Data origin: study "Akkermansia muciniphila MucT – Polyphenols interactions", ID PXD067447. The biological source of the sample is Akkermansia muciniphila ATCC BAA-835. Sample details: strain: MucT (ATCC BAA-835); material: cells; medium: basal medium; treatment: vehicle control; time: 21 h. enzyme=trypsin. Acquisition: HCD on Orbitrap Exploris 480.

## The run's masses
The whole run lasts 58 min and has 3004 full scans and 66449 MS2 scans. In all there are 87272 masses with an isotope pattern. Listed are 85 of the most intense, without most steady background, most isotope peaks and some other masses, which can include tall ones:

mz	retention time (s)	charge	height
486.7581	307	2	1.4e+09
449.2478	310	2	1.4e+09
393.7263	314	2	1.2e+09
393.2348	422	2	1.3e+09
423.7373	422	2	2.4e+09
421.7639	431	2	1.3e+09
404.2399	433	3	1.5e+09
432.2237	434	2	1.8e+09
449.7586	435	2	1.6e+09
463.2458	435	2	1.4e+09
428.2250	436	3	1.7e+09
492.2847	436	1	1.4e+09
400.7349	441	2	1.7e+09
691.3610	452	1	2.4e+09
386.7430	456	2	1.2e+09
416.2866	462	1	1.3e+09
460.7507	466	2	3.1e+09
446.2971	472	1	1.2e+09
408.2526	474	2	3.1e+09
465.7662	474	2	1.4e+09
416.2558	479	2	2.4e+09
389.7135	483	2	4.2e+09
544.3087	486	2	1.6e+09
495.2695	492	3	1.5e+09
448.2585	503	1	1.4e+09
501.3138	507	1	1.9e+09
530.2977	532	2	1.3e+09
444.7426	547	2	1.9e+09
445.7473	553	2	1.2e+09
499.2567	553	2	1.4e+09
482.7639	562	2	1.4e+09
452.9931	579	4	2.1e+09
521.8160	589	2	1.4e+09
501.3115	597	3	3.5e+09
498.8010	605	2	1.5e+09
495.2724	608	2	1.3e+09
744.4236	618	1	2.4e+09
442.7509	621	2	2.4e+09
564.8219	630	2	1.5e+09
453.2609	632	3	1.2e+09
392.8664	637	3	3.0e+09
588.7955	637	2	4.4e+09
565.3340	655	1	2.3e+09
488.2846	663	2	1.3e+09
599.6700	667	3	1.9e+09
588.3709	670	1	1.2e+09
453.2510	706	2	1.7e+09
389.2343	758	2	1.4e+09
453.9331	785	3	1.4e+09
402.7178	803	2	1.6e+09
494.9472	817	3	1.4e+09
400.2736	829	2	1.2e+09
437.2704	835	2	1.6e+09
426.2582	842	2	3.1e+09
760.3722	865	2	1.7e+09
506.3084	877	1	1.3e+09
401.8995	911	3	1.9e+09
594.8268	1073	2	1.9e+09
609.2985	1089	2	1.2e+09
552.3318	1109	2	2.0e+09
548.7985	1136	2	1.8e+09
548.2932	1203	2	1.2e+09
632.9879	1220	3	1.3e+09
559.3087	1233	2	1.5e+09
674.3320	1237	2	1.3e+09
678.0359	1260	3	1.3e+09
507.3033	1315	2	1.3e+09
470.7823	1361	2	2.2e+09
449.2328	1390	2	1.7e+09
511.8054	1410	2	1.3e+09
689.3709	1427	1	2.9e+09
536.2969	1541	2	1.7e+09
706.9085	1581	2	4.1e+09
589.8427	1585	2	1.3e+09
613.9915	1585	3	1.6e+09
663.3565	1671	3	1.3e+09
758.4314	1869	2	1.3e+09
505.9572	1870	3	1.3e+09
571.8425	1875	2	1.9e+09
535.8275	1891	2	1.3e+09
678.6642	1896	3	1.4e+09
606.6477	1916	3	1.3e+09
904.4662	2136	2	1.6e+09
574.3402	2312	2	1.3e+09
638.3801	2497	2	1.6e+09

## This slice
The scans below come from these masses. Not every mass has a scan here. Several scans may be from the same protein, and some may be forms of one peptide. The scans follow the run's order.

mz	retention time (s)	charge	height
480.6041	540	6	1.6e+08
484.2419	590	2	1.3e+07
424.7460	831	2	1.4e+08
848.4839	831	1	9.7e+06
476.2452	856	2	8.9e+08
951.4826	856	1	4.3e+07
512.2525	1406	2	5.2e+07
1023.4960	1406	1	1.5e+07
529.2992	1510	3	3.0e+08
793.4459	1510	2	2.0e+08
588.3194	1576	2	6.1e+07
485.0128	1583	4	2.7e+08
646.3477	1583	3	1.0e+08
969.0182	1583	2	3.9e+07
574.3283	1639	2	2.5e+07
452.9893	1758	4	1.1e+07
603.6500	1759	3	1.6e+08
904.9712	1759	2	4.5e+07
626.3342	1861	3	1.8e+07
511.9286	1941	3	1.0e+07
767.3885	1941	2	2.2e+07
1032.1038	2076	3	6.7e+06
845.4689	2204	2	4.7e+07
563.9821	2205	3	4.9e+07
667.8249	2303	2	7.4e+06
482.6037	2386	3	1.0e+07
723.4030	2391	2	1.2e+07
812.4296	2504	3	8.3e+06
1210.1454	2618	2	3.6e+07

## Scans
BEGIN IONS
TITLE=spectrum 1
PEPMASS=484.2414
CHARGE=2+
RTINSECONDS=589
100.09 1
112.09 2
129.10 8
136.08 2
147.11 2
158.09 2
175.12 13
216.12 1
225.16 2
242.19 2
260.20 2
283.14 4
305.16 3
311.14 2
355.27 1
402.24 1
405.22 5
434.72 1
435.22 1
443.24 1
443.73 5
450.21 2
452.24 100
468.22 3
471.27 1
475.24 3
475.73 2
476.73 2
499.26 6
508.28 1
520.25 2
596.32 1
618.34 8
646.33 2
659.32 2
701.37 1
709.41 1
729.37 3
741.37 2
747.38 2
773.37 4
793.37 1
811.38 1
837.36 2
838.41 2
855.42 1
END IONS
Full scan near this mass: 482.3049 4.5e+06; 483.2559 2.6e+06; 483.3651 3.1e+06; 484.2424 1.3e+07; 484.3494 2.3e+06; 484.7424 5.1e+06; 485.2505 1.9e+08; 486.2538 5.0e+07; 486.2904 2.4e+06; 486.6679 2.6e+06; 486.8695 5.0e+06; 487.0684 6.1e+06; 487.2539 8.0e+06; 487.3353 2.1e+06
Peak identities: 175.12 = y1, 499.26 = b4, 646.33 = b5, 793.37 = b6, 158.09 = y1-NH3, 405.22 = y3-CH4SO, 520.25 = y4-CH4SO, 837.36 = y6-NH3, 729.37 = b6-CH4SO, 471.27 = a4, 618.34 = a5, 452.24 = p-CH4SO(2+), 475.24 = p-H2O(2+), 475.73 = p-NH3(2+), 112.09 = imm(R-NH3)
Plausible peptides: {"LNRDFM(ox)R": "90%"}
Protein: 4Fe-4S ferredoxin iron-sulfur binding domain protein (Amuc_0984, B2UQS8)

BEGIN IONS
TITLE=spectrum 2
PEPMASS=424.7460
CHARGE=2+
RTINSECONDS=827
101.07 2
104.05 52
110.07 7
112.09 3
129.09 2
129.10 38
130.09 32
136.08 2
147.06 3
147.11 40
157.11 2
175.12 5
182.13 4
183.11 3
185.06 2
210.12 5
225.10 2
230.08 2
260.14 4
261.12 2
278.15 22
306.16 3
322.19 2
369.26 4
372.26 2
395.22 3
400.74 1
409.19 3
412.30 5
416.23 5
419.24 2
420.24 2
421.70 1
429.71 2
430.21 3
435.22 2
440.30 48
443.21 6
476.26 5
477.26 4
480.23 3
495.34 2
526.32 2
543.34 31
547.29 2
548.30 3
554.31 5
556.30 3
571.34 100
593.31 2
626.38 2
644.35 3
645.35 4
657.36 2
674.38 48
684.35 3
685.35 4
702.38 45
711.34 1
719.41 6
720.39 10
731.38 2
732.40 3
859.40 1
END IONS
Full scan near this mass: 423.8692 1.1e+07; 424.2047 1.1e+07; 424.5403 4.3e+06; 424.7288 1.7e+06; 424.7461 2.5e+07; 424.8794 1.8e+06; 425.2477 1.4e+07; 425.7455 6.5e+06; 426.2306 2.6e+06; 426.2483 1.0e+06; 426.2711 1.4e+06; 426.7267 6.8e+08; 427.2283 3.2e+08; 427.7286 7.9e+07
Peak identities: 147.11 = y1, 278.15 = y2, 409.19 = y3, 480.23 = y4, 593.31 = y5, 369.26 = b3, 440.30 = b4, 571.34 = b5, 702.38 = b6, 129.10 = y1-H2O, 130.09 = y1-NH3, 260.14 = y2-H2O, 554.31 = b5-NH3, 685.35 = b6-NH3, 412.30 = a4, 543.34 = a5, 674.38 = a6, 416.23 = p-NH3(2+), 104.05 = imm(M), 112.09 = imm(R-NH3)
Plausible peptides: {"RVLAMMK": "99%"}
Protein: 4Fe-4S ferredoxin iron-sulfur binding domain protein (Amuc_0984, B2UQS8)

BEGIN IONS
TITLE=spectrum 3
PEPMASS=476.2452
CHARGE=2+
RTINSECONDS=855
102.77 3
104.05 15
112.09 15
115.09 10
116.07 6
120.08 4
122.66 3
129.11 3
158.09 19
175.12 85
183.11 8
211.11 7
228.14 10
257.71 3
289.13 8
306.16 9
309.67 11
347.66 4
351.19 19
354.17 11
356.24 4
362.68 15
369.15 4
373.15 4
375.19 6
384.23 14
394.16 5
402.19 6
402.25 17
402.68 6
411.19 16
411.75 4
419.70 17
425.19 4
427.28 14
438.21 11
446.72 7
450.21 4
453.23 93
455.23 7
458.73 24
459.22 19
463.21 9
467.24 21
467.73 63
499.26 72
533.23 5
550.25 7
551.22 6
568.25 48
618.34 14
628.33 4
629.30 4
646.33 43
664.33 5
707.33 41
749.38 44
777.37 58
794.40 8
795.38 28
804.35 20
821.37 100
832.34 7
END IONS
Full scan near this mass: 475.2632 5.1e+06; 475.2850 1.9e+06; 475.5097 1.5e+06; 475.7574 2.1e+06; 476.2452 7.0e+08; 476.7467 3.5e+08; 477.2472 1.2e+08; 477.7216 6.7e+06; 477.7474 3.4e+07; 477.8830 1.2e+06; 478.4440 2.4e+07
Against scan 1, this peptide measures about 15.99 Da lighter. Shared peaks include that scan's b4, b5 and y1. Shifted by that mass: that scan's b6 to 777.37.
Peak identities: 175.12 = y1, 306.16 = y2, 453.23 = y3, 568.25 = y4, 362.68 = y5(2+), 419.70 = y6(2+), 228.14 = b2, 384.23 = b3, 499.26 = b4, 646.33 = b5, 777.37 = b6, 158.09 = y1-NH3, 289.13 = y2-NH3, 550.25 = y4-H2O, 551.22 = y4-NH3, 707.33 = y5-NH3, 354.17 = y5-NH3(2+), 821.37 = y6-NH3, 411.19 = y6-NH3(2+), 211.11 = b2-NH3, 629.30 = b5-NH3, 356.24 = a3, 618.34 = a5, 749.38 = a6, 467.24 = p-H2O(2+), 467.73 = p-NH3(2+), 104.05 = imm(M), 112.09 = imm(R-NH3), 120.08 = imm(F), 129.11 = imm(R)
Plausible peptides: {"LNRDFMR": "99%"}
Protein: 4Fe-4S ferredoxin iron-sulfur binding domain protein (Amuc_0984, B2UQS8)

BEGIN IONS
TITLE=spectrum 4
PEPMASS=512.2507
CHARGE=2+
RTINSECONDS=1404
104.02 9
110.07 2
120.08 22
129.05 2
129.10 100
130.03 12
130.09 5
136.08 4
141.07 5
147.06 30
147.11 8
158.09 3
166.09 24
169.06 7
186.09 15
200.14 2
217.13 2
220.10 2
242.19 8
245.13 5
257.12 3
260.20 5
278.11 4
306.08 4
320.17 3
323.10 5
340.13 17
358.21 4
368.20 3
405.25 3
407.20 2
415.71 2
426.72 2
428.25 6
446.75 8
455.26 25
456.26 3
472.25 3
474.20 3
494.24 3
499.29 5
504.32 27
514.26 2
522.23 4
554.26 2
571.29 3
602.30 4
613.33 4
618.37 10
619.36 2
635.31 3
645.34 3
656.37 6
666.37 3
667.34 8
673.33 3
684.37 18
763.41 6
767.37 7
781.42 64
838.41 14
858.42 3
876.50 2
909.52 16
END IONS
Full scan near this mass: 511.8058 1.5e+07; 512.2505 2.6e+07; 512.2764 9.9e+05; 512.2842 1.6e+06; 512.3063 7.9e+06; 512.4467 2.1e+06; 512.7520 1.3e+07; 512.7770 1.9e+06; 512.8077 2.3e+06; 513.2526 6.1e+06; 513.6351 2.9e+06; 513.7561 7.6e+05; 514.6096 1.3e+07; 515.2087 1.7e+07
Peak identities: 166.09 = y1, 340.13 = y2, 767.37 = y6, 838.41 = y7, 186.09 = b2, 257.12 = b3, 514.26 = b5, 571.29 = b6, 684.37 = b7, 858.42 = b8, 169.06 = b2-NH3, 554.26 = b6-NH3, 667.34 = b7-NH3, 158.09 = a2, 656.37 = a7, 428.25 = int(KEGL), 474.20 = int(EGLC(pam)), 120.08 = imm(F)
Plausible peptides: {"ANAKEGLC(pam)F": "90%"}
Protein: 4Fe-4S ferredoxin iron-sulfur binding domain protein (Amuc_0984, B2UQS8)

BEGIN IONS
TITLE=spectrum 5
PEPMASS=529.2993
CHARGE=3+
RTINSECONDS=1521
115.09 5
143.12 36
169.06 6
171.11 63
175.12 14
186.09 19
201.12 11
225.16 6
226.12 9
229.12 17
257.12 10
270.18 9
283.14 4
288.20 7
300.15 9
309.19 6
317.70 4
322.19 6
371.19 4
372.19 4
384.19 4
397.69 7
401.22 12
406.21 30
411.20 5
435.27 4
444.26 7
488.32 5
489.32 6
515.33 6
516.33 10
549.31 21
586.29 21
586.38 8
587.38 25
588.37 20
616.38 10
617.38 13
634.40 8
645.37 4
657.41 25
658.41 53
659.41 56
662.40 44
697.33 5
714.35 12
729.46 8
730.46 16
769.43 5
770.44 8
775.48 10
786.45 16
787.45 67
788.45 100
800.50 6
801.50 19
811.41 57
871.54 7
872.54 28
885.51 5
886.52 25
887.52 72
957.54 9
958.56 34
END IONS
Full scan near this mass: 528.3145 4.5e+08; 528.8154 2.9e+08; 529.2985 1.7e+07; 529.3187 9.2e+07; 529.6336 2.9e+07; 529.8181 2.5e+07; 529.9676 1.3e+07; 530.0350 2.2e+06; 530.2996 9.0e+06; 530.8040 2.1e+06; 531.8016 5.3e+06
Peak identities: 175.12 = y1, 401.22 = y3, 586.29 = y5, 714.35 = y6, 811.41 = y7, 406.21 = y7(2+), 322.19 = b3, 435.27 = b4, 549.31 = b5, 662.40 = b6, 775.48 = b7, 872.54 = b8, 384.19 = y3-NH3, 697.33 = y6-NH3, 397.69 = y7-NH3(2+), 645.37 = b6-NH3, 634.40 = a6, 283.14 = int(PQG), 411.20 = int(PQGQ)
Plausible peptides: {"IAHLNLLPQGQPER": "99%"}
Protein: 4Fe-4S ferredoxin iron-sulfur binding domain protein (Amuc_0984, B2UQS8)
Probably co-isolated: VAVEAANILR (2+, m/z 528.31): 171.11 = b2, 270.18 = b3, 288.20 = y2, 515.33 = y4, 657.41 = y6, 786.45 = y7, 885.51 = y8

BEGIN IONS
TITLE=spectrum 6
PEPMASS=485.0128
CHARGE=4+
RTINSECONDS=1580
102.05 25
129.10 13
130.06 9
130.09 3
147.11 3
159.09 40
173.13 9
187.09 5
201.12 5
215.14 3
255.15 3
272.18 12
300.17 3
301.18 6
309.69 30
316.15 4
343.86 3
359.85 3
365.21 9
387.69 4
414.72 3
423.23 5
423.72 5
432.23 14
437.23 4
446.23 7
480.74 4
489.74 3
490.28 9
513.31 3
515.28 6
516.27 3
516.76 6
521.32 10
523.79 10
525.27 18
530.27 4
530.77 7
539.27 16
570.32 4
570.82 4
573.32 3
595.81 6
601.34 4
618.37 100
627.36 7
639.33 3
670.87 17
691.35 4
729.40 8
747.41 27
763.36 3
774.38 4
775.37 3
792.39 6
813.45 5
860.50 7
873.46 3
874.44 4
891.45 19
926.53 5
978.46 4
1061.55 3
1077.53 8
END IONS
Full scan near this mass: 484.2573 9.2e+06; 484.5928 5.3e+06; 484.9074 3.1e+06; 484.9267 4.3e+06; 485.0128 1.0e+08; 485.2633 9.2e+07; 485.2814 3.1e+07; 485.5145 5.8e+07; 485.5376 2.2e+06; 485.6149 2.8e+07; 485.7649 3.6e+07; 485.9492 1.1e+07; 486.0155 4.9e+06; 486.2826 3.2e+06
Peak identities: 147.11 = y1, 521.32 = y4, 618.37 = y5, 309.69 = y5(2+), 747.41 = y6, 860.50 = y7, 523.79 = y8(2+), 573.32 = y9(2+), 792.39 = b7, 891.45 = b8, 446.23 = b8(2+), 1077.53 = b9, 539.27 = b9(2+), 359.85 = b9(3+), 595.81 = b10(2+), 129.10 = y1-H2O, 130.09 = y1-NH3, 201.12 = y2-NH3, 601.34 = y5-NH3, 729.40 = y6-H2O, 365.21 = y6-H2O(2+), 515.28 = y8-NH3(2+), 774.38 = b7-H2O, 775.37 = b7-NH3, 387.69 = b7-H2O(2+), 437.23 = b8-H2O(2+), 530.27 = b9-H2O(2+), 272.18 = int(WI-CO), 300.17 = int(WI), 316.15 = int(DTV), 102.05 = imm(E), 159.09 = imm(W)
Plausible peptides: {"KFKDGDTVWIEPFRAK": "99%"}
Protein: 4Fe-4S ferredoxin iron-sulfur binding domain protein (Amuc_0984, B2UQS8)
Probably co-isolated: ISLDVLDKPATPGK (3+, m/z 485.28): 301.18 = y3, 570.32 = y6, 813.45 = y8, 926.53 = y9

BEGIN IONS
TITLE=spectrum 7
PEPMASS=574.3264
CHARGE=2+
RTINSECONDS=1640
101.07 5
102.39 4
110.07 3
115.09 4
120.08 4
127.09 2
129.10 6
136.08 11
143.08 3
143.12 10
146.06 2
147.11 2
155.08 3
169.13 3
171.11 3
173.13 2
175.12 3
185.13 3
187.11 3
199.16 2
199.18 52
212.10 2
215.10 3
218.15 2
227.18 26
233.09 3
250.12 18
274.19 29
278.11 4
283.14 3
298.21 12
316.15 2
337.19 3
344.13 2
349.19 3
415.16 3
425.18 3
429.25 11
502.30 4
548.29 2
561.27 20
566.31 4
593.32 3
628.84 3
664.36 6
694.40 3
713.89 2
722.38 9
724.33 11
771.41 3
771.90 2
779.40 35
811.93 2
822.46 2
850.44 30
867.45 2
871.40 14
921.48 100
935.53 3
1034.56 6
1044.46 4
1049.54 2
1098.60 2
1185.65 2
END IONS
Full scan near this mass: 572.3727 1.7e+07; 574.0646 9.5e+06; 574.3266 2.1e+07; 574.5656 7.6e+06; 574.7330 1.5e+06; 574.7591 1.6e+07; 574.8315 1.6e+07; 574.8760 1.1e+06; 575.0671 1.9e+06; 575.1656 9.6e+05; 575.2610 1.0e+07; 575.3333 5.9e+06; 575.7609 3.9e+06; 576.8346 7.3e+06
Peak identities: 175.12 = y1, 274.19 = y2, 502.30 = y4, 722.38 = y6, 779.40 = y7, 850.44 = y8, 921.48 = y9, 1034.56 = y10, 227.18 = b2, 298.21 = b3, 199.18 = a2, 115.09 = int(AA-CO), 143.08 = int(AA), 185.13 = int(IA), 187.11 = int(DV-CO), 215.10 = int(DV), 278.11 = int(GGY), 136.08 = imm(Y)
Plausible peptides: {"IIAAGGYIDVR": "99%"}
Protein: 4Fe-4S ferredoxin iron-sulfur binding domain protein (Amuc_0984, B2UQS8)
Probably co-isolated: AVQGPVTVDVAASYLQKHPNAK (4+, m/z 574.06): 147.11 = y1, 171.11 = b2, 218.15 = y2, 429.25 = y4, 566.31 = y5, 694.40 = y6, 822.46 = y7, 867.45 = b9, 1098.60 = y9

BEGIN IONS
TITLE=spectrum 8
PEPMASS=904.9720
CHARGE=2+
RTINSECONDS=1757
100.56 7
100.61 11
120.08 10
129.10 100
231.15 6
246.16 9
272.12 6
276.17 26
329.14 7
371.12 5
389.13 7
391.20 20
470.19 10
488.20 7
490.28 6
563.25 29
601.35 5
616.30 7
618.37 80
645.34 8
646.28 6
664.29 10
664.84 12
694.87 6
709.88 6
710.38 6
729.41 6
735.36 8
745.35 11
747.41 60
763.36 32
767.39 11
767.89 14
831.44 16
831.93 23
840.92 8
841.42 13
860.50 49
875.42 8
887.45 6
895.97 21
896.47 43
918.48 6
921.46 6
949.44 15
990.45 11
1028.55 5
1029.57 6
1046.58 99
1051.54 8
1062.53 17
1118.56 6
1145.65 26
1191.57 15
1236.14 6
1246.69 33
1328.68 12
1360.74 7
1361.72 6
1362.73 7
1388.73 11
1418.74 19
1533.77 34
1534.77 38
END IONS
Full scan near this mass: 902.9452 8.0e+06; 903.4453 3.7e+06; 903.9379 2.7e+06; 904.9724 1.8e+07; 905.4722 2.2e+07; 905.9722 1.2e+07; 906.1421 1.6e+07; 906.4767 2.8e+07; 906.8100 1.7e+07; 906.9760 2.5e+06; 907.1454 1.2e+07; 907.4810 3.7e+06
Against scan 6, this peptide measures about 128.09 Da lighter. Recurring here: scan 6's y5, y6 and y7. Shifted by that mass: scan 6's b7 to 664.29 (b6 here), b8 to 763.36 (b7 here), b9 to 949.44 (b8 here).
Peak identities: 618.37 = y5, 747.41 = y6, 860.50 = y7, 1046.58 = y8, 1145.65 = y9, 1246.69 = y10, 1361.72 = y11, 1418.74 = y12, 709.88 = y12(2+), 1533.77 = y13, 767.39 = y13(2+), 831.44 = y14(2+), 276.17 = b2, 391.20 = b3, 563.25 = b5, 664.29 = b6, 763.36 = b7, 949.44 = b8, 1062.53 = b9, 1191.57 = b10, 129.10 = y1-H2O, 601.35 = y5-NH3, 729.41 = y6-H2O, 646.28 = b6-H2O, 745.35 = b7-H2O, 735.36 = a7, 895.97 = p-H2O(2+), 896.47 = p-NH3(2+), 389.13 = int(DGDT), 120.08 = imm(F), 710.38 = y12(2+) iso1, 767.89 = y13(2+) iso1, 831.93 = y14(2+) iso1, 1362.73 = y11 iso1, 1534.77 = y13 iso1
Plausible peptides: {"FKDGDTVWIEPFRAK": "99%"}
Protein: 4Fe-4S ferredoxin iron-sulfur binding domain protein (Amuc_0984, B2UQS8)

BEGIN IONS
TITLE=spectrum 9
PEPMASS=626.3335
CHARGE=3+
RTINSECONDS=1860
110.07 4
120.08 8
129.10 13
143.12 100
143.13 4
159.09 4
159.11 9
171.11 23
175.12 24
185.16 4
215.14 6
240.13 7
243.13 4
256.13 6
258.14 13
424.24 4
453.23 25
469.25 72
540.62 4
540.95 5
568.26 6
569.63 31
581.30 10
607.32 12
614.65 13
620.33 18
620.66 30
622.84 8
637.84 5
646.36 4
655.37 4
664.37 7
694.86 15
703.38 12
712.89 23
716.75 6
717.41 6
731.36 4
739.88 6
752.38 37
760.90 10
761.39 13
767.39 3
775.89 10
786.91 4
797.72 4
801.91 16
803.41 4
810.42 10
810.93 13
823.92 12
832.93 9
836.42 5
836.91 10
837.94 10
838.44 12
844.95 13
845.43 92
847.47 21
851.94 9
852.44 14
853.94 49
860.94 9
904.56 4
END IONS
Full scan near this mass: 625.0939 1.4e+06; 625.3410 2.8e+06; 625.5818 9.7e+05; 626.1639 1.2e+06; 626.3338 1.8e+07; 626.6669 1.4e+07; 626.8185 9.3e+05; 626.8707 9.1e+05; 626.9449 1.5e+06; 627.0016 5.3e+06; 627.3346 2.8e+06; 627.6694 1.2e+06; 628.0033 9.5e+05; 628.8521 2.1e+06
Compared with scan 3, this peptide measures about 925.50 Da heavier. Recurring here: scan 3's y1, y3 and y4.
Peak identities: 175.12 = y1, 453.23 = y3, 568.26 = y4, 646.36 = y10(2+), 703.38 = y11(2+), 760.90 = y12(2+), 810.42 = y13(2+), 540.62 = y13(3+), 853.94 = y14(2+), 569.63 = y14(3+), 171.11 = b2, 258.14 = b3, 655.37 = b12(2+), 712.89 = b13(2+), 851.94 = b15(2+), 581.30 = y9-NH3(2+), 637.84 = y10-NH3(2+), 694.86 = y11-NH3(2+), 752.38 = y12-NH3(2+), 801.91 = y13-NH3(2+), 844.95 = y14-H2O(2+), 845.43 = y14-NH3(2+), 240.13 = b3-H2O, 143.12 = a2, 620.33 = p-H2O(3+), 620.66 = p-NH3(3+), 120.08 = imm(F), 540.95 = y13(3+) iso1, 810.93 = y13(2+) iso1, 852.44 = b15(2+) iso1
Plausible peptides: {"GISVDNIARLNRDFMR": "99%"}
Protein: 4Fe-4S ferredoxin iron-sulfur binding domain protein (Amuc_0984, B2UQS8)

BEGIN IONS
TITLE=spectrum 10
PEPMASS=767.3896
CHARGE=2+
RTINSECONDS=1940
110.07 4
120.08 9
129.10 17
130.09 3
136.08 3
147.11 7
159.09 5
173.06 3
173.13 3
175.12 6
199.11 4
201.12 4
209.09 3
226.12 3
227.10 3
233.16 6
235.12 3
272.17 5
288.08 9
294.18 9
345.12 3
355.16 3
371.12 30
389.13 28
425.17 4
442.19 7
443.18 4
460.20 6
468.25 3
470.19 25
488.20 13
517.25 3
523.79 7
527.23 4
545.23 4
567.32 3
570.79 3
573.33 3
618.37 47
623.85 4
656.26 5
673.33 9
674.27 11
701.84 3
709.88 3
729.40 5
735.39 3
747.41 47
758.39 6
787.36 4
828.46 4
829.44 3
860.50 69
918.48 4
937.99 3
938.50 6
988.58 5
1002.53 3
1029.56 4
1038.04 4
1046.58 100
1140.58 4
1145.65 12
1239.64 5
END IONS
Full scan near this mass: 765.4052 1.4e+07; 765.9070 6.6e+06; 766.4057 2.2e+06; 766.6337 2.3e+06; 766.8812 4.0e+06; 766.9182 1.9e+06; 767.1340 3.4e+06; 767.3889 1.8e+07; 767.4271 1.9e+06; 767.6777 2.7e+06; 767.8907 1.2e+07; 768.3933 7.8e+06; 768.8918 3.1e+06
Compared with scan 8, this peptide measures about 275.16 Da lighter. The peaks in common include scan 8's y5, y6, y7, y8, y9 and y12(2+). Shifted by that mass: that scan's b5 to 288.08 (b3 here), b6 to 389.13 (b4 here), b7 to 488.20 (b5 here), b8 to 674.27 (b6 here), b9 to 787.36 (b7 here).
Peak identities: 147.11 = y1, 618.37 = y5, 747.41 = y6, 860.50 = y7, 1046.58 = y8, 523.79 = y8(2+), 1145.65 = y9, 573.33 = y9(2+), 623.85 = y10(2+), 709.88 = y12(2+), 173.06 = b2, 288.08 = b3, 389.13 = b4, 488.20 = b5, 674.27 = b6, 787.36 = b7, 129.10 = y1-H2O, 130.09 = y1-NH3, 201.12 = y2-NH3, 729.40 = y6-H2O, 1029.56 = y8-NH3, 371.12 = b4-H2O, 470.19 = b5-H2O, 656.26 = b6-H2O, 460.20 = a5, 199.11 = int(EP-CO), 209.09 = int(EP-H2O), 227.10 = int(EP), 120.08 = imm(F), 159.09 = imm(W)
Plausible peptides: {"DGDTVWIEPFRAK": "99%"}
Protein: 4Fe-4S ferredoxin iron-sulfur binding domain protein (Amuc_0984, B2UQS8)

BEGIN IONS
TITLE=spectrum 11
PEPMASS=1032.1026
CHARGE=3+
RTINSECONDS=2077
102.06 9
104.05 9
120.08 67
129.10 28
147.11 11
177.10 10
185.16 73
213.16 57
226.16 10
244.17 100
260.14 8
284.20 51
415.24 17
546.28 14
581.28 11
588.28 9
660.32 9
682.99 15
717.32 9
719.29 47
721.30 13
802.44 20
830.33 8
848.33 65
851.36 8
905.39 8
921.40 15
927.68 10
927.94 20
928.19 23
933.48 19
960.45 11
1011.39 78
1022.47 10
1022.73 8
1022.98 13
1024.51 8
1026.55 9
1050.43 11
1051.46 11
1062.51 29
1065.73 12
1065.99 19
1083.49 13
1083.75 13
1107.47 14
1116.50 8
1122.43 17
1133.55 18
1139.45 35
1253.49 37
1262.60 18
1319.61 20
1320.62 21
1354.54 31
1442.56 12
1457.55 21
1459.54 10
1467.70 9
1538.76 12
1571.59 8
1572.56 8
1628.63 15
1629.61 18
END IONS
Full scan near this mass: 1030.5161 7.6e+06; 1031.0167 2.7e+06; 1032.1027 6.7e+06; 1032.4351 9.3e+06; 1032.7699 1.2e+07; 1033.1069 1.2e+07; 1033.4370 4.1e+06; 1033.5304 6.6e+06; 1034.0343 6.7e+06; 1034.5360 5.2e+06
Peak identities: 147.11 = y1, 1354.54 = y12, 1457.55 = y13, 1571.59 = y14, 1628.63 = y15, 213.16 = b2, 284.20 = b3, 415.24 = b4, 546.28 = b5, 802.44 = b7, 933.48 = b8, 1062.51 = b9, 1133.55 = b10, 1262.60 = b11, 1319.61 = b12, 660.32 = b12(2+), 129.10 = y1-H2O, 719.29 = y7-H2O, 848.33 = y8-H2O, 1011.39 = y9-H2O, 1139.45 = y10-H2O, 1253.49 = y11-H2O, 185.16 = a2, 260.14 = int(MK), 102.06 = imm(E), 104.05 = imm(M), 120.08 = imm(F), 1320.62 = b12 iso1
Plausible peptides: {"VLAMMKQMEAEGFGNCT(-h2o)NQYECEAACP(ox)K": "40%", "another sequence or form": "60%"}
Protein: 4Fe-4S ferredoxin iron-sulfur binding domain protein (Amuc_0984, B2UQS8), if the peptide is right

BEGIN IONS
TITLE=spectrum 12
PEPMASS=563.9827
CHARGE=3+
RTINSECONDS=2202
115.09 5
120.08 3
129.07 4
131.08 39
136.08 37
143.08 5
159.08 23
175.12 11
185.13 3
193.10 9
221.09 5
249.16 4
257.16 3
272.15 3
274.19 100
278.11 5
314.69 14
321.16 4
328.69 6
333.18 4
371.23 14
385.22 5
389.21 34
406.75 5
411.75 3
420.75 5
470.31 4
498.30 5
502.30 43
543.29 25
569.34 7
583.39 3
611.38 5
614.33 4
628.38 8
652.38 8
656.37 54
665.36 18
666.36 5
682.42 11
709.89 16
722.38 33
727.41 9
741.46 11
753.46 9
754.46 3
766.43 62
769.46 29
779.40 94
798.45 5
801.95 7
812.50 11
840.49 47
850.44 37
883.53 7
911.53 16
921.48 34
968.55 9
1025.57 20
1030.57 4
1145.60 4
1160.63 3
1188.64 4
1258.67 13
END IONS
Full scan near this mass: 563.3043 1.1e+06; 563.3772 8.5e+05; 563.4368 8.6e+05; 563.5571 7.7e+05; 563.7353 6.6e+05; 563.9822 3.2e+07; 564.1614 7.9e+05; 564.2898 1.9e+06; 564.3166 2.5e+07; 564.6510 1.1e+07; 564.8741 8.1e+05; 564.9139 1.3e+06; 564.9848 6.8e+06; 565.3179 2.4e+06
Against scan 7, the neutral mass is about 542.29 Da heavier. Recurring here: that scan's y1, y2, y4, y6, y7, y8 and y9. Moved by the same mass: scan 7's b2 to 769.46 (b7 here), b3 to 840.49 (b8 here).
Peak identities: 175.12 = y1, 274.19 = y2, 389.21 = y3, 502.30 = y4, 665.36 = y5, 333.18 = y5(2+), 722.38 = y6, 779.40 = y7, 850.44 = y8, 921.48 = y9, 652.38 = y12(2+), 709.89 = y13(2+), 766.43 = y14(2+), 801.95 = y15(2+), 159.08 = b2, 543.29 = b5, 272.15 = b5(2+), 656.37 = b6, 328.69 = b6(2+), 769.46 = b7, 840.49 = b8, 420.75 = b8(2+), 911.53 = b9, 968.55 = b10, 1025.57 = b11, 1188.64 = b12, 257.16 = y2-NH3, 411.75 = b8-H2O(2+), 131.08 = a2, 628.38 = a6, 741.46 = a7, 812.50 = a8, 883.53 = a9, 1160.63 = a12, 115.09 = int(AA-CO), 129.07 = int(AG), 143.08 = int(AA), 185.13 = int(AL), 193.10 = int(GY-CO), 221.09 = int(GY), 278.11 = int(GGY), 498.30 = int(LDRI), 136.08 = imm(Y)
Plausible peptides: {"SALDRIIAAGGYIDVR": "99%"}
Protein: 4Fe-4S ferredoxin iron-sulfur binding domain protein (Amuc_0984, B2UQS8)

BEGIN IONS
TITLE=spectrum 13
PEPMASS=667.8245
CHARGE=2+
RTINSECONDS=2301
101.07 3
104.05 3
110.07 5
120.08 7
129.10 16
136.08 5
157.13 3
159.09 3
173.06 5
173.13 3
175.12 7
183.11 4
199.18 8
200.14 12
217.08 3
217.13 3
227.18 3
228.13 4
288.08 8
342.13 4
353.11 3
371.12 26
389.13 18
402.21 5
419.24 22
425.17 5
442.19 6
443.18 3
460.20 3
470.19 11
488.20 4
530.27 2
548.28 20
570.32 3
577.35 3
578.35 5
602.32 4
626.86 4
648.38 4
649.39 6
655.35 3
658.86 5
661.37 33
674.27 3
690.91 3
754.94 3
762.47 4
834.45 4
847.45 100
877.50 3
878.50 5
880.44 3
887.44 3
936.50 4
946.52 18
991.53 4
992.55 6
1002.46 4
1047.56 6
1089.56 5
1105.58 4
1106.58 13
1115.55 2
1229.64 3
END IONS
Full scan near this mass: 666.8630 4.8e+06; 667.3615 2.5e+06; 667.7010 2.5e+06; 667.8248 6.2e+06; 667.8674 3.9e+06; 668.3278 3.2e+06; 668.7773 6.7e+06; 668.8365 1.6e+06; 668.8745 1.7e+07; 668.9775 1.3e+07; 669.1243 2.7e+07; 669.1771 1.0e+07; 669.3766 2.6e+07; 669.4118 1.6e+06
Against scan 10, the neutral mass is about 199.13 Da lighter. The peaks in common include that scan's b2, b3, b4, b5 and b6. Shifted by that mass: that scan's y5 to 419.24 (y3 here), y6 to 548.28 (y4 here), y7 to 661.37 (y5 here), y8 to 847.45 (y6 here), y9 to 946.52 (y7 here).
Peak identities: 175.12 = y1, 419.24 = y3, 548.28 = y4, 661.37 = y5, 847.45 = y6, 946.52 = y7, 1047.56 = y8, 173.06 = b2, 288.08 = b3, 389.13 = b4, 488.20 = b5, 674.27 = b6, 402.21 = y3-NH3, 530.27 = y4-H2O, 371.12 = b4-H2O, 470.19 = b5-H2O, 460.20 = a5, 217.08 = int(DT), 120.08 = imm(F), 159.09 = imm(W)
Plausible peptides: {"DGDTVWIEPFR": "99%"}
Protein: 4Fe-4S ferredoxin iron-sulfur binding domain protein (Amuc_0984, B2UQS8)

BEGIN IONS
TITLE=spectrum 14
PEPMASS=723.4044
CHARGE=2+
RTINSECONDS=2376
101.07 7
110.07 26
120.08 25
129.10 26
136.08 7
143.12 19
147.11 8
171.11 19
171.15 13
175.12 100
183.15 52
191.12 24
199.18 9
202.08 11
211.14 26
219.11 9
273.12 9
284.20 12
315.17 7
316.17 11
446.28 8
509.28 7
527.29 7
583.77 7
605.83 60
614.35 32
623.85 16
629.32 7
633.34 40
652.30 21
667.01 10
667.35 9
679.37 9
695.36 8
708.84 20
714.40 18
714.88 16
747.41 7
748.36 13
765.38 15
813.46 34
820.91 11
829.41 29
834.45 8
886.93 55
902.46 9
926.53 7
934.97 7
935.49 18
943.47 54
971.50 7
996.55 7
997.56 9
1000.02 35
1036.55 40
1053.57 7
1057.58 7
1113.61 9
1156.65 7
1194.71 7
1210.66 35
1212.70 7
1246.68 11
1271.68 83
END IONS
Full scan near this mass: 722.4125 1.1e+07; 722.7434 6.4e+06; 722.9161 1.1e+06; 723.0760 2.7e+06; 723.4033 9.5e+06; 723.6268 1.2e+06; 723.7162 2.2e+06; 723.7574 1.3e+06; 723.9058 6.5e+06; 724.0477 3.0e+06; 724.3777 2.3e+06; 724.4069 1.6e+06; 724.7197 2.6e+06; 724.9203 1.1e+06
Peak identities: 175.12 = y1, 633.34 = y5, 748.36 = y6, 509.28 = y8(2+), 614.35 = y10(2+), 219.11 = b2, 316.17 = b3, 813.46 = b7, 926.53 = b8, 1057.58 = b9, 1156.65 = b10, 1271.68 = b11, 273.12 = y2-NH3, 1113.61 = y9-NH3, 1210.66 = y10-NH3, 605.83 = y10-NH3(2+), 679.37 = y11-NH3(2+), 191.12 = a2, 714.40 = p-H2O(2+), 714.88 = p-NH3(2+), 183.15 = int(PI-CO), 211.14 = int(PI), 120.08 = imm(F)
Plausible peptides: {"AFPILRDLMVDR": "99%"}
Protein: 4Fe-4S ferredoxin iron-sulfur binding domain protein (Amuc_0984, B2UQS8)

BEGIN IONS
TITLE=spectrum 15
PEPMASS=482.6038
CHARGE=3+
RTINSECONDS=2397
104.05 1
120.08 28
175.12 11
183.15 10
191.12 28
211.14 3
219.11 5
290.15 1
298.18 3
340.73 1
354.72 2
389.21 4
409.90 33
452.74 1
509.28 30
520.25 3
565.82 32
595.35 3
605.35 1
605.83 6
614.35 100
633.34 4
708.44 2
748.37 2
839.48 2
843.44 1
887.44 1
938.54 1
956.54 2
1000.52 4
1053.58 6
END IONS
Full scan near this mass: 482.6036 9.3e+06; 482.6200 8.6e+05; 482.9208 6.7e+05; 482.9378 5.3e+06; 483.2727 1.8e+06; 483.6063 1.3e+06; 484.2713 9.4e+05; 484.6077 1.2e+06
The same neutral mass as scan 14, in a different charge state and at about the same time. The peaks in common include scan 14's b2, y1, y5, y6, y8(2+) and y10(2+).
Peak identities: 175.12 = y1, 290.15 = y2, 389.21 = y3, 520.25 = y4, 633.34 = y5, 748.37 = y6, 452.74 = y7(2+), 509.28 = y8(2+), 565.82 = y9(2+), 614.35 = y10(2+), 409.90 = y10(3+), 219.11 = b2, 887.44 = y7-NH3, 1000.52 = y8-NH3, 605.83 = y10-NH3(2+), 191.12 = a2, 183.15 = int(PI-CO), 211.14 = int(PI), 595.35 = int(PILRD), 708.44 = int(PILRDL), 104.05 = imm(M), 120.08 = imm(F)
Plausible peptides: {"AFPILRDLMVDR": "99%"}
Protein: 4Fe-4S ferredoxin iron-sulfur binding domain protein (Amuc_0984, B2UQS8)

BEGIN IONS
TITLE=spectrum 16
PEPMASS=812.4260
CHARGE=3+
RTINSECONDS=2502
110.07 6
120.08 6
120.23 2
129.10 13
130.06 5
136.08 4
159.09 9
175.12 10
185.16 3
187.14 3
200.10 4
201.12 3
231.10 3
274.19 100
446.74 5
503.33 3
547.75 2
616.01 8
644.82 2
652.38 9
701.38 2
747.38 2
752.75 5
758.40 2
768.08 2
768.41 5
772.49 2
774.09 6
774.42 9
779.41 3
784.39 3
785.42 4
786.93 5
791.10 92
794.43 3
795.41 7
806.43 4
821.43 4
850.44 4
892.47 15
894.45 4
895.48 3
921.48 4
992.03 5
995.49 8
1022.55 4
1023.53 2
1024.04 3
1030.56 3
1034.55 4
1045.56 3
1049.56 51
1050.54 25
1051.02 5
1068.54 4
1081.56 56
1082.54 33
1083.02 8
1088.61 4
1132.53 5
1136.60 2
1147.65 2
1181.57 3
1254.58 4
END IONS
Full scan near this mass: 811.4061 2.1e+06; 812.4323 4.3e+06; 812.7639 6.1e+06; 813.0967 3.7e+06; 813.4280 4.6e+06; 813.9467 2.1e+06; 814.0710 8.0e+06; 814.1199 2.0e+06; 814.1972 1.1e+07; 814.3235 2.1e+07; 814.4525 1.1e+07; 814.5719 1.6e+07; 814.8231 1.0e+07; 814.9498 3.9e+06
Relative to scan 12, the neutral mass is about 745.33 Da heavier. The peaks in common include that scan's y1, y2, y7, y8, y9 and y12(2+). Moved by the same mass, divided by the ion's charge: scan 12's b5(2+) to 644.82 (b11(2+) here).
Peak identities: 175.12 = y1, 274.19 = y2, 779.41 = y7, 850.44 = y8, 921.48 = y9, 1034.55 = y10, 1147.65 = y11, 652.38 = y12(2+), 1030.56 = y19(2+), 774.09 = y21(3+), 1132.53 = b10, 644.82 = b11(2+), 1024.04 = b19(2+), 1081.56 = b20(2+), 701.38 = y13-NH3(2+), 1068.54 = b10-CH4SO, 201.12 = a2, 791.10 = p-CH4SO(3+), 806.43 = p-H2O(3+), 200.10 = int(AAG), 136.08 = imm(Y), 774.42 = y21(3+) iso1
Plausible peptides: {"DLM(ox)VDRSALDRIIAAGGYIDVR": "90%"}
Protein: 4Fe-4S ferredoxin iron-sulfur binding domain protein (Amuc_0984, B2UQS8)

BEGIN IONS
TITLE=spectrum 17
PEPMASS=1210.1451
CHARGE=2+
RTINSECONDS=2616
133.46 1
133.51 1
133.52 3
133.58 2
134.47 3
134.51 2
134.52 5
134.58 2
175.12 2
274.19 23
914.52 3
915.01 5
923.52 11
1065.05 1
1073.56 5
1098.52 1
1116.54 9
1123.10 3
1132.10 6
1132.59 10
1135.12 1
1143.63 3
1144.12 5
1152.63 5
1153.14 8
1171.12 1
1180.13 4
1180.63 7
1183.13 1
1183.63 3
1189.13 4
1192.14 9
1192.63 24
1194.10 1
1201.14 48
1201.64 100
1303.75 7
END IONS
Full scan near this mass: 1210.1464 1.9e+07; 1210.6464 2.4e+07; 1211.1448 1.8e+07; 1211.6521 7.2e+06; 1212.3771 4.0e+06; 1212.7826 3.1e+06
Relative to scan 16, the neutral mass is about 15.98 Da lighter. The peaks in common include scan 16's y1 and y2. Shifted by that mass, divided by the ion's charge: that scan's b10 to 1116.54, b20(2+) to 1073.56.
Peak identities: 175.12 = y1, 274.19 = y2, 1303.75 = y12, 923.52 = y17(2+), 1152.63 = y21(2+), 1116.54 = b10, 1073.56 = b20(2+), 1123.10 = b21(2+), 914.52 = y17-H2O(2+), 915.01 = y17-NH3(2+), 1143.63 = y21-H2O(2+), 1144.12 = y21-NH3(2+), 1098.52 = b10-H2O, 1065.05 = b20-NH3(2+), 1201.14 = p-H2O(2+), 1201.64 = p-NH3(2+), 1153.14 = y21(2+) iso1
Plausible peptides: {"DLMVDRSALDRIIAAGGYIDVR": "60%", "another sequence or form": "40%"}
Protein: 4Fe-4S ferredoxin iron-sulfur binding domain protein (Amuc_0984, B2UQS8), if the peptide is right

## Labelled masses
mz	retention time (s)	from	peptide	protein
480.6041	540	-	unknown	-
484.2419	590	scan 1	LNRDFM(ox)R	4Fe-4S ferredoxin iron-sulfur binding domain protein (B2UQS8)
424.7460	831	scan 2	RVLAMMK	4Fe-4S ferredoxin iron-sulfur binding domain protein (B2UQS8)
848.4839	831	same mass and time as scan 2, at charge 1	RVLAMMK	4Fe-4S ferredoxin iron-sulfur binding domain protein (B2UQS8)
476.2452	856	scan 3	LNRDFMR	4Fe-4S ferredoxin iron-sulfur binding domain protein (B2UQS8)
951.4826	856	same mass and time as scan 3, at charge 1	LNRDFMR	4Fe-4S ferredoxin iron-sulfur binding domain protein (B2UQS8)
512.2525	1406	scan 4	ANAKEGLC(pam)F	4Fe-4S ferredoxin iron-sulfur binding domain protein (B2UQS8)
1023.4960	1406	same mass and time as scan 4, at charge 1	ANAKEGLC(pam)F	4Fe-4S ferredoxin iron-sulfur binding domain protein (B2UQS8)
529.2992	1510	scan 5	IAHLNLLPQGQPER	4Fe-4S ferredoxin iron-sulfur binding domain protein (B2UQS8)
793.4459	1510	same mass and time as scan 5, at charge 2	IAHLNLLPQGQPER	4Fe-4S ferredoxin iron-sulfur binding domain protein (B2UQS8)
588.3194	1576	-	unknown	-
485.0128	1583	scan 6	KFKDGDTVWIEPFRAK	4Fe-4S ferredoxin iron-sulfur binding domain protein (B2UQS8)
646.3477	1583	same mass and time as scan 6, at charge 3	KFKDGDTVWIEPFRAK	4Fe-4S ferredoxin iron-sulfur binding domain protein (B2UQS8)
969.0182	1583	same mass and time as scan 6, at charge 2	KFKDGDTVWIEPFRAK	4Fe-4S ferredoxin iron-sulfur binding domain protein (B2UQS8)
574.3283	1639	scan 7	IIAAGGYIDVR	4Fe-4S ferredoxin iron-sulfur binding domain protein (B2UQS8)
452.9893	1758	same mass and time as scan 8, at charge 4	FKDGDTVWIEPFRAK	4Fe-4S ferredoxin iron-sulfur binding domain protein (B2UQS8)
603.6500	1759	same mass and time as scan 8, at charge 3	FKDGDTVWIEPFRAK	4Fe-4S ferredoxin iron-sulfur binding domain protein (B2UQS8)
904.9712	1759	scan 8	FKDGDTVWIEPFRAK	4Fe-4S ferredoxin iron-sulfur binding domain protein (B2UQS8)
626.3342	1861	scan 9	GISVDNIARLNRDFMR	4Fe-4S ferredoxin iron-sulfur binding domain protein (B2UQS8)
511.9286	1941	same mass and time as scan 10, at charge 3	DGDTVWIEPFRAK	4Fe-4S ferredoxin iron-sulfur binding domain protein (B2UQS8)
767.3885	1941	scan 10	DGDTVWIEPFRAK	4Fe-4S ferredoxin iron-sulfur binding domain protein (B2UQS8)
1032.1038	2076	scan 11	VLAMMKQMEAEGFGNCT(-h2o)NQYECEAACP(ox)K (only a guess)	4Fe-4S ferredoxin iron-sulfur binding domain protein (B2UQS8), if the peptide is right
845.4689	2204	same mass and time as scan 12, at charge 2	SALDRIIAAGGYIDVR	4Fe-4S ferredoxin iron-sulfur binding domain protein (B2UQS8)
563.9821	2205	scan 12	SALDRIIAAGGYIDVR	4Fe-4S ferredoxin iron-sulfur binding domain protein (B2UQS8)
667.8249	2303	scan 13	DGDTVWIEPFR	4Fe-4S ferredoxin iron-sulfur binding domain protein (B2UQS8)
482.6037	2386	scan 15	AFPILRDLMVDR	4Fe-4S ferredoxin iron-sulfur binding domain protein (B2UQS8)
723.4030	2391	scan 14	AFPILRDLMVDR	4Fe-4S ferredoxin iron-sulfur binding domain protein (B2UQS8)
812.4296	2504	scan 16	DLM(ox)VDRSALDRIIAAGGYIDVR	4Fe-4S ferredoxin iron-sulfur binding domain protein (B2UQS8)
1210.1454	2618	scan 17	DLMVDRSALDRIIAAGGYIDVR (uncertain)	4Fe-4S ferredoxin iron-sulfur binding domain protein (B2UQS8), if the peptide is right

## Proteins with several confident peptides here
- Scans 1, 2, 3, 4, 5, 6, 7, 8, 9, 10, 12, 13, 14, 15 and 16: 13 peptides of 4Fe-4S ferredoxin iron-sulfur binding domain protein (Amuc_0984, B2UQS8). These scans cover residues 94-137, 186-199, 202-208 and 231-255 of its 255 residues. Scans 11 and 17 may belong here too.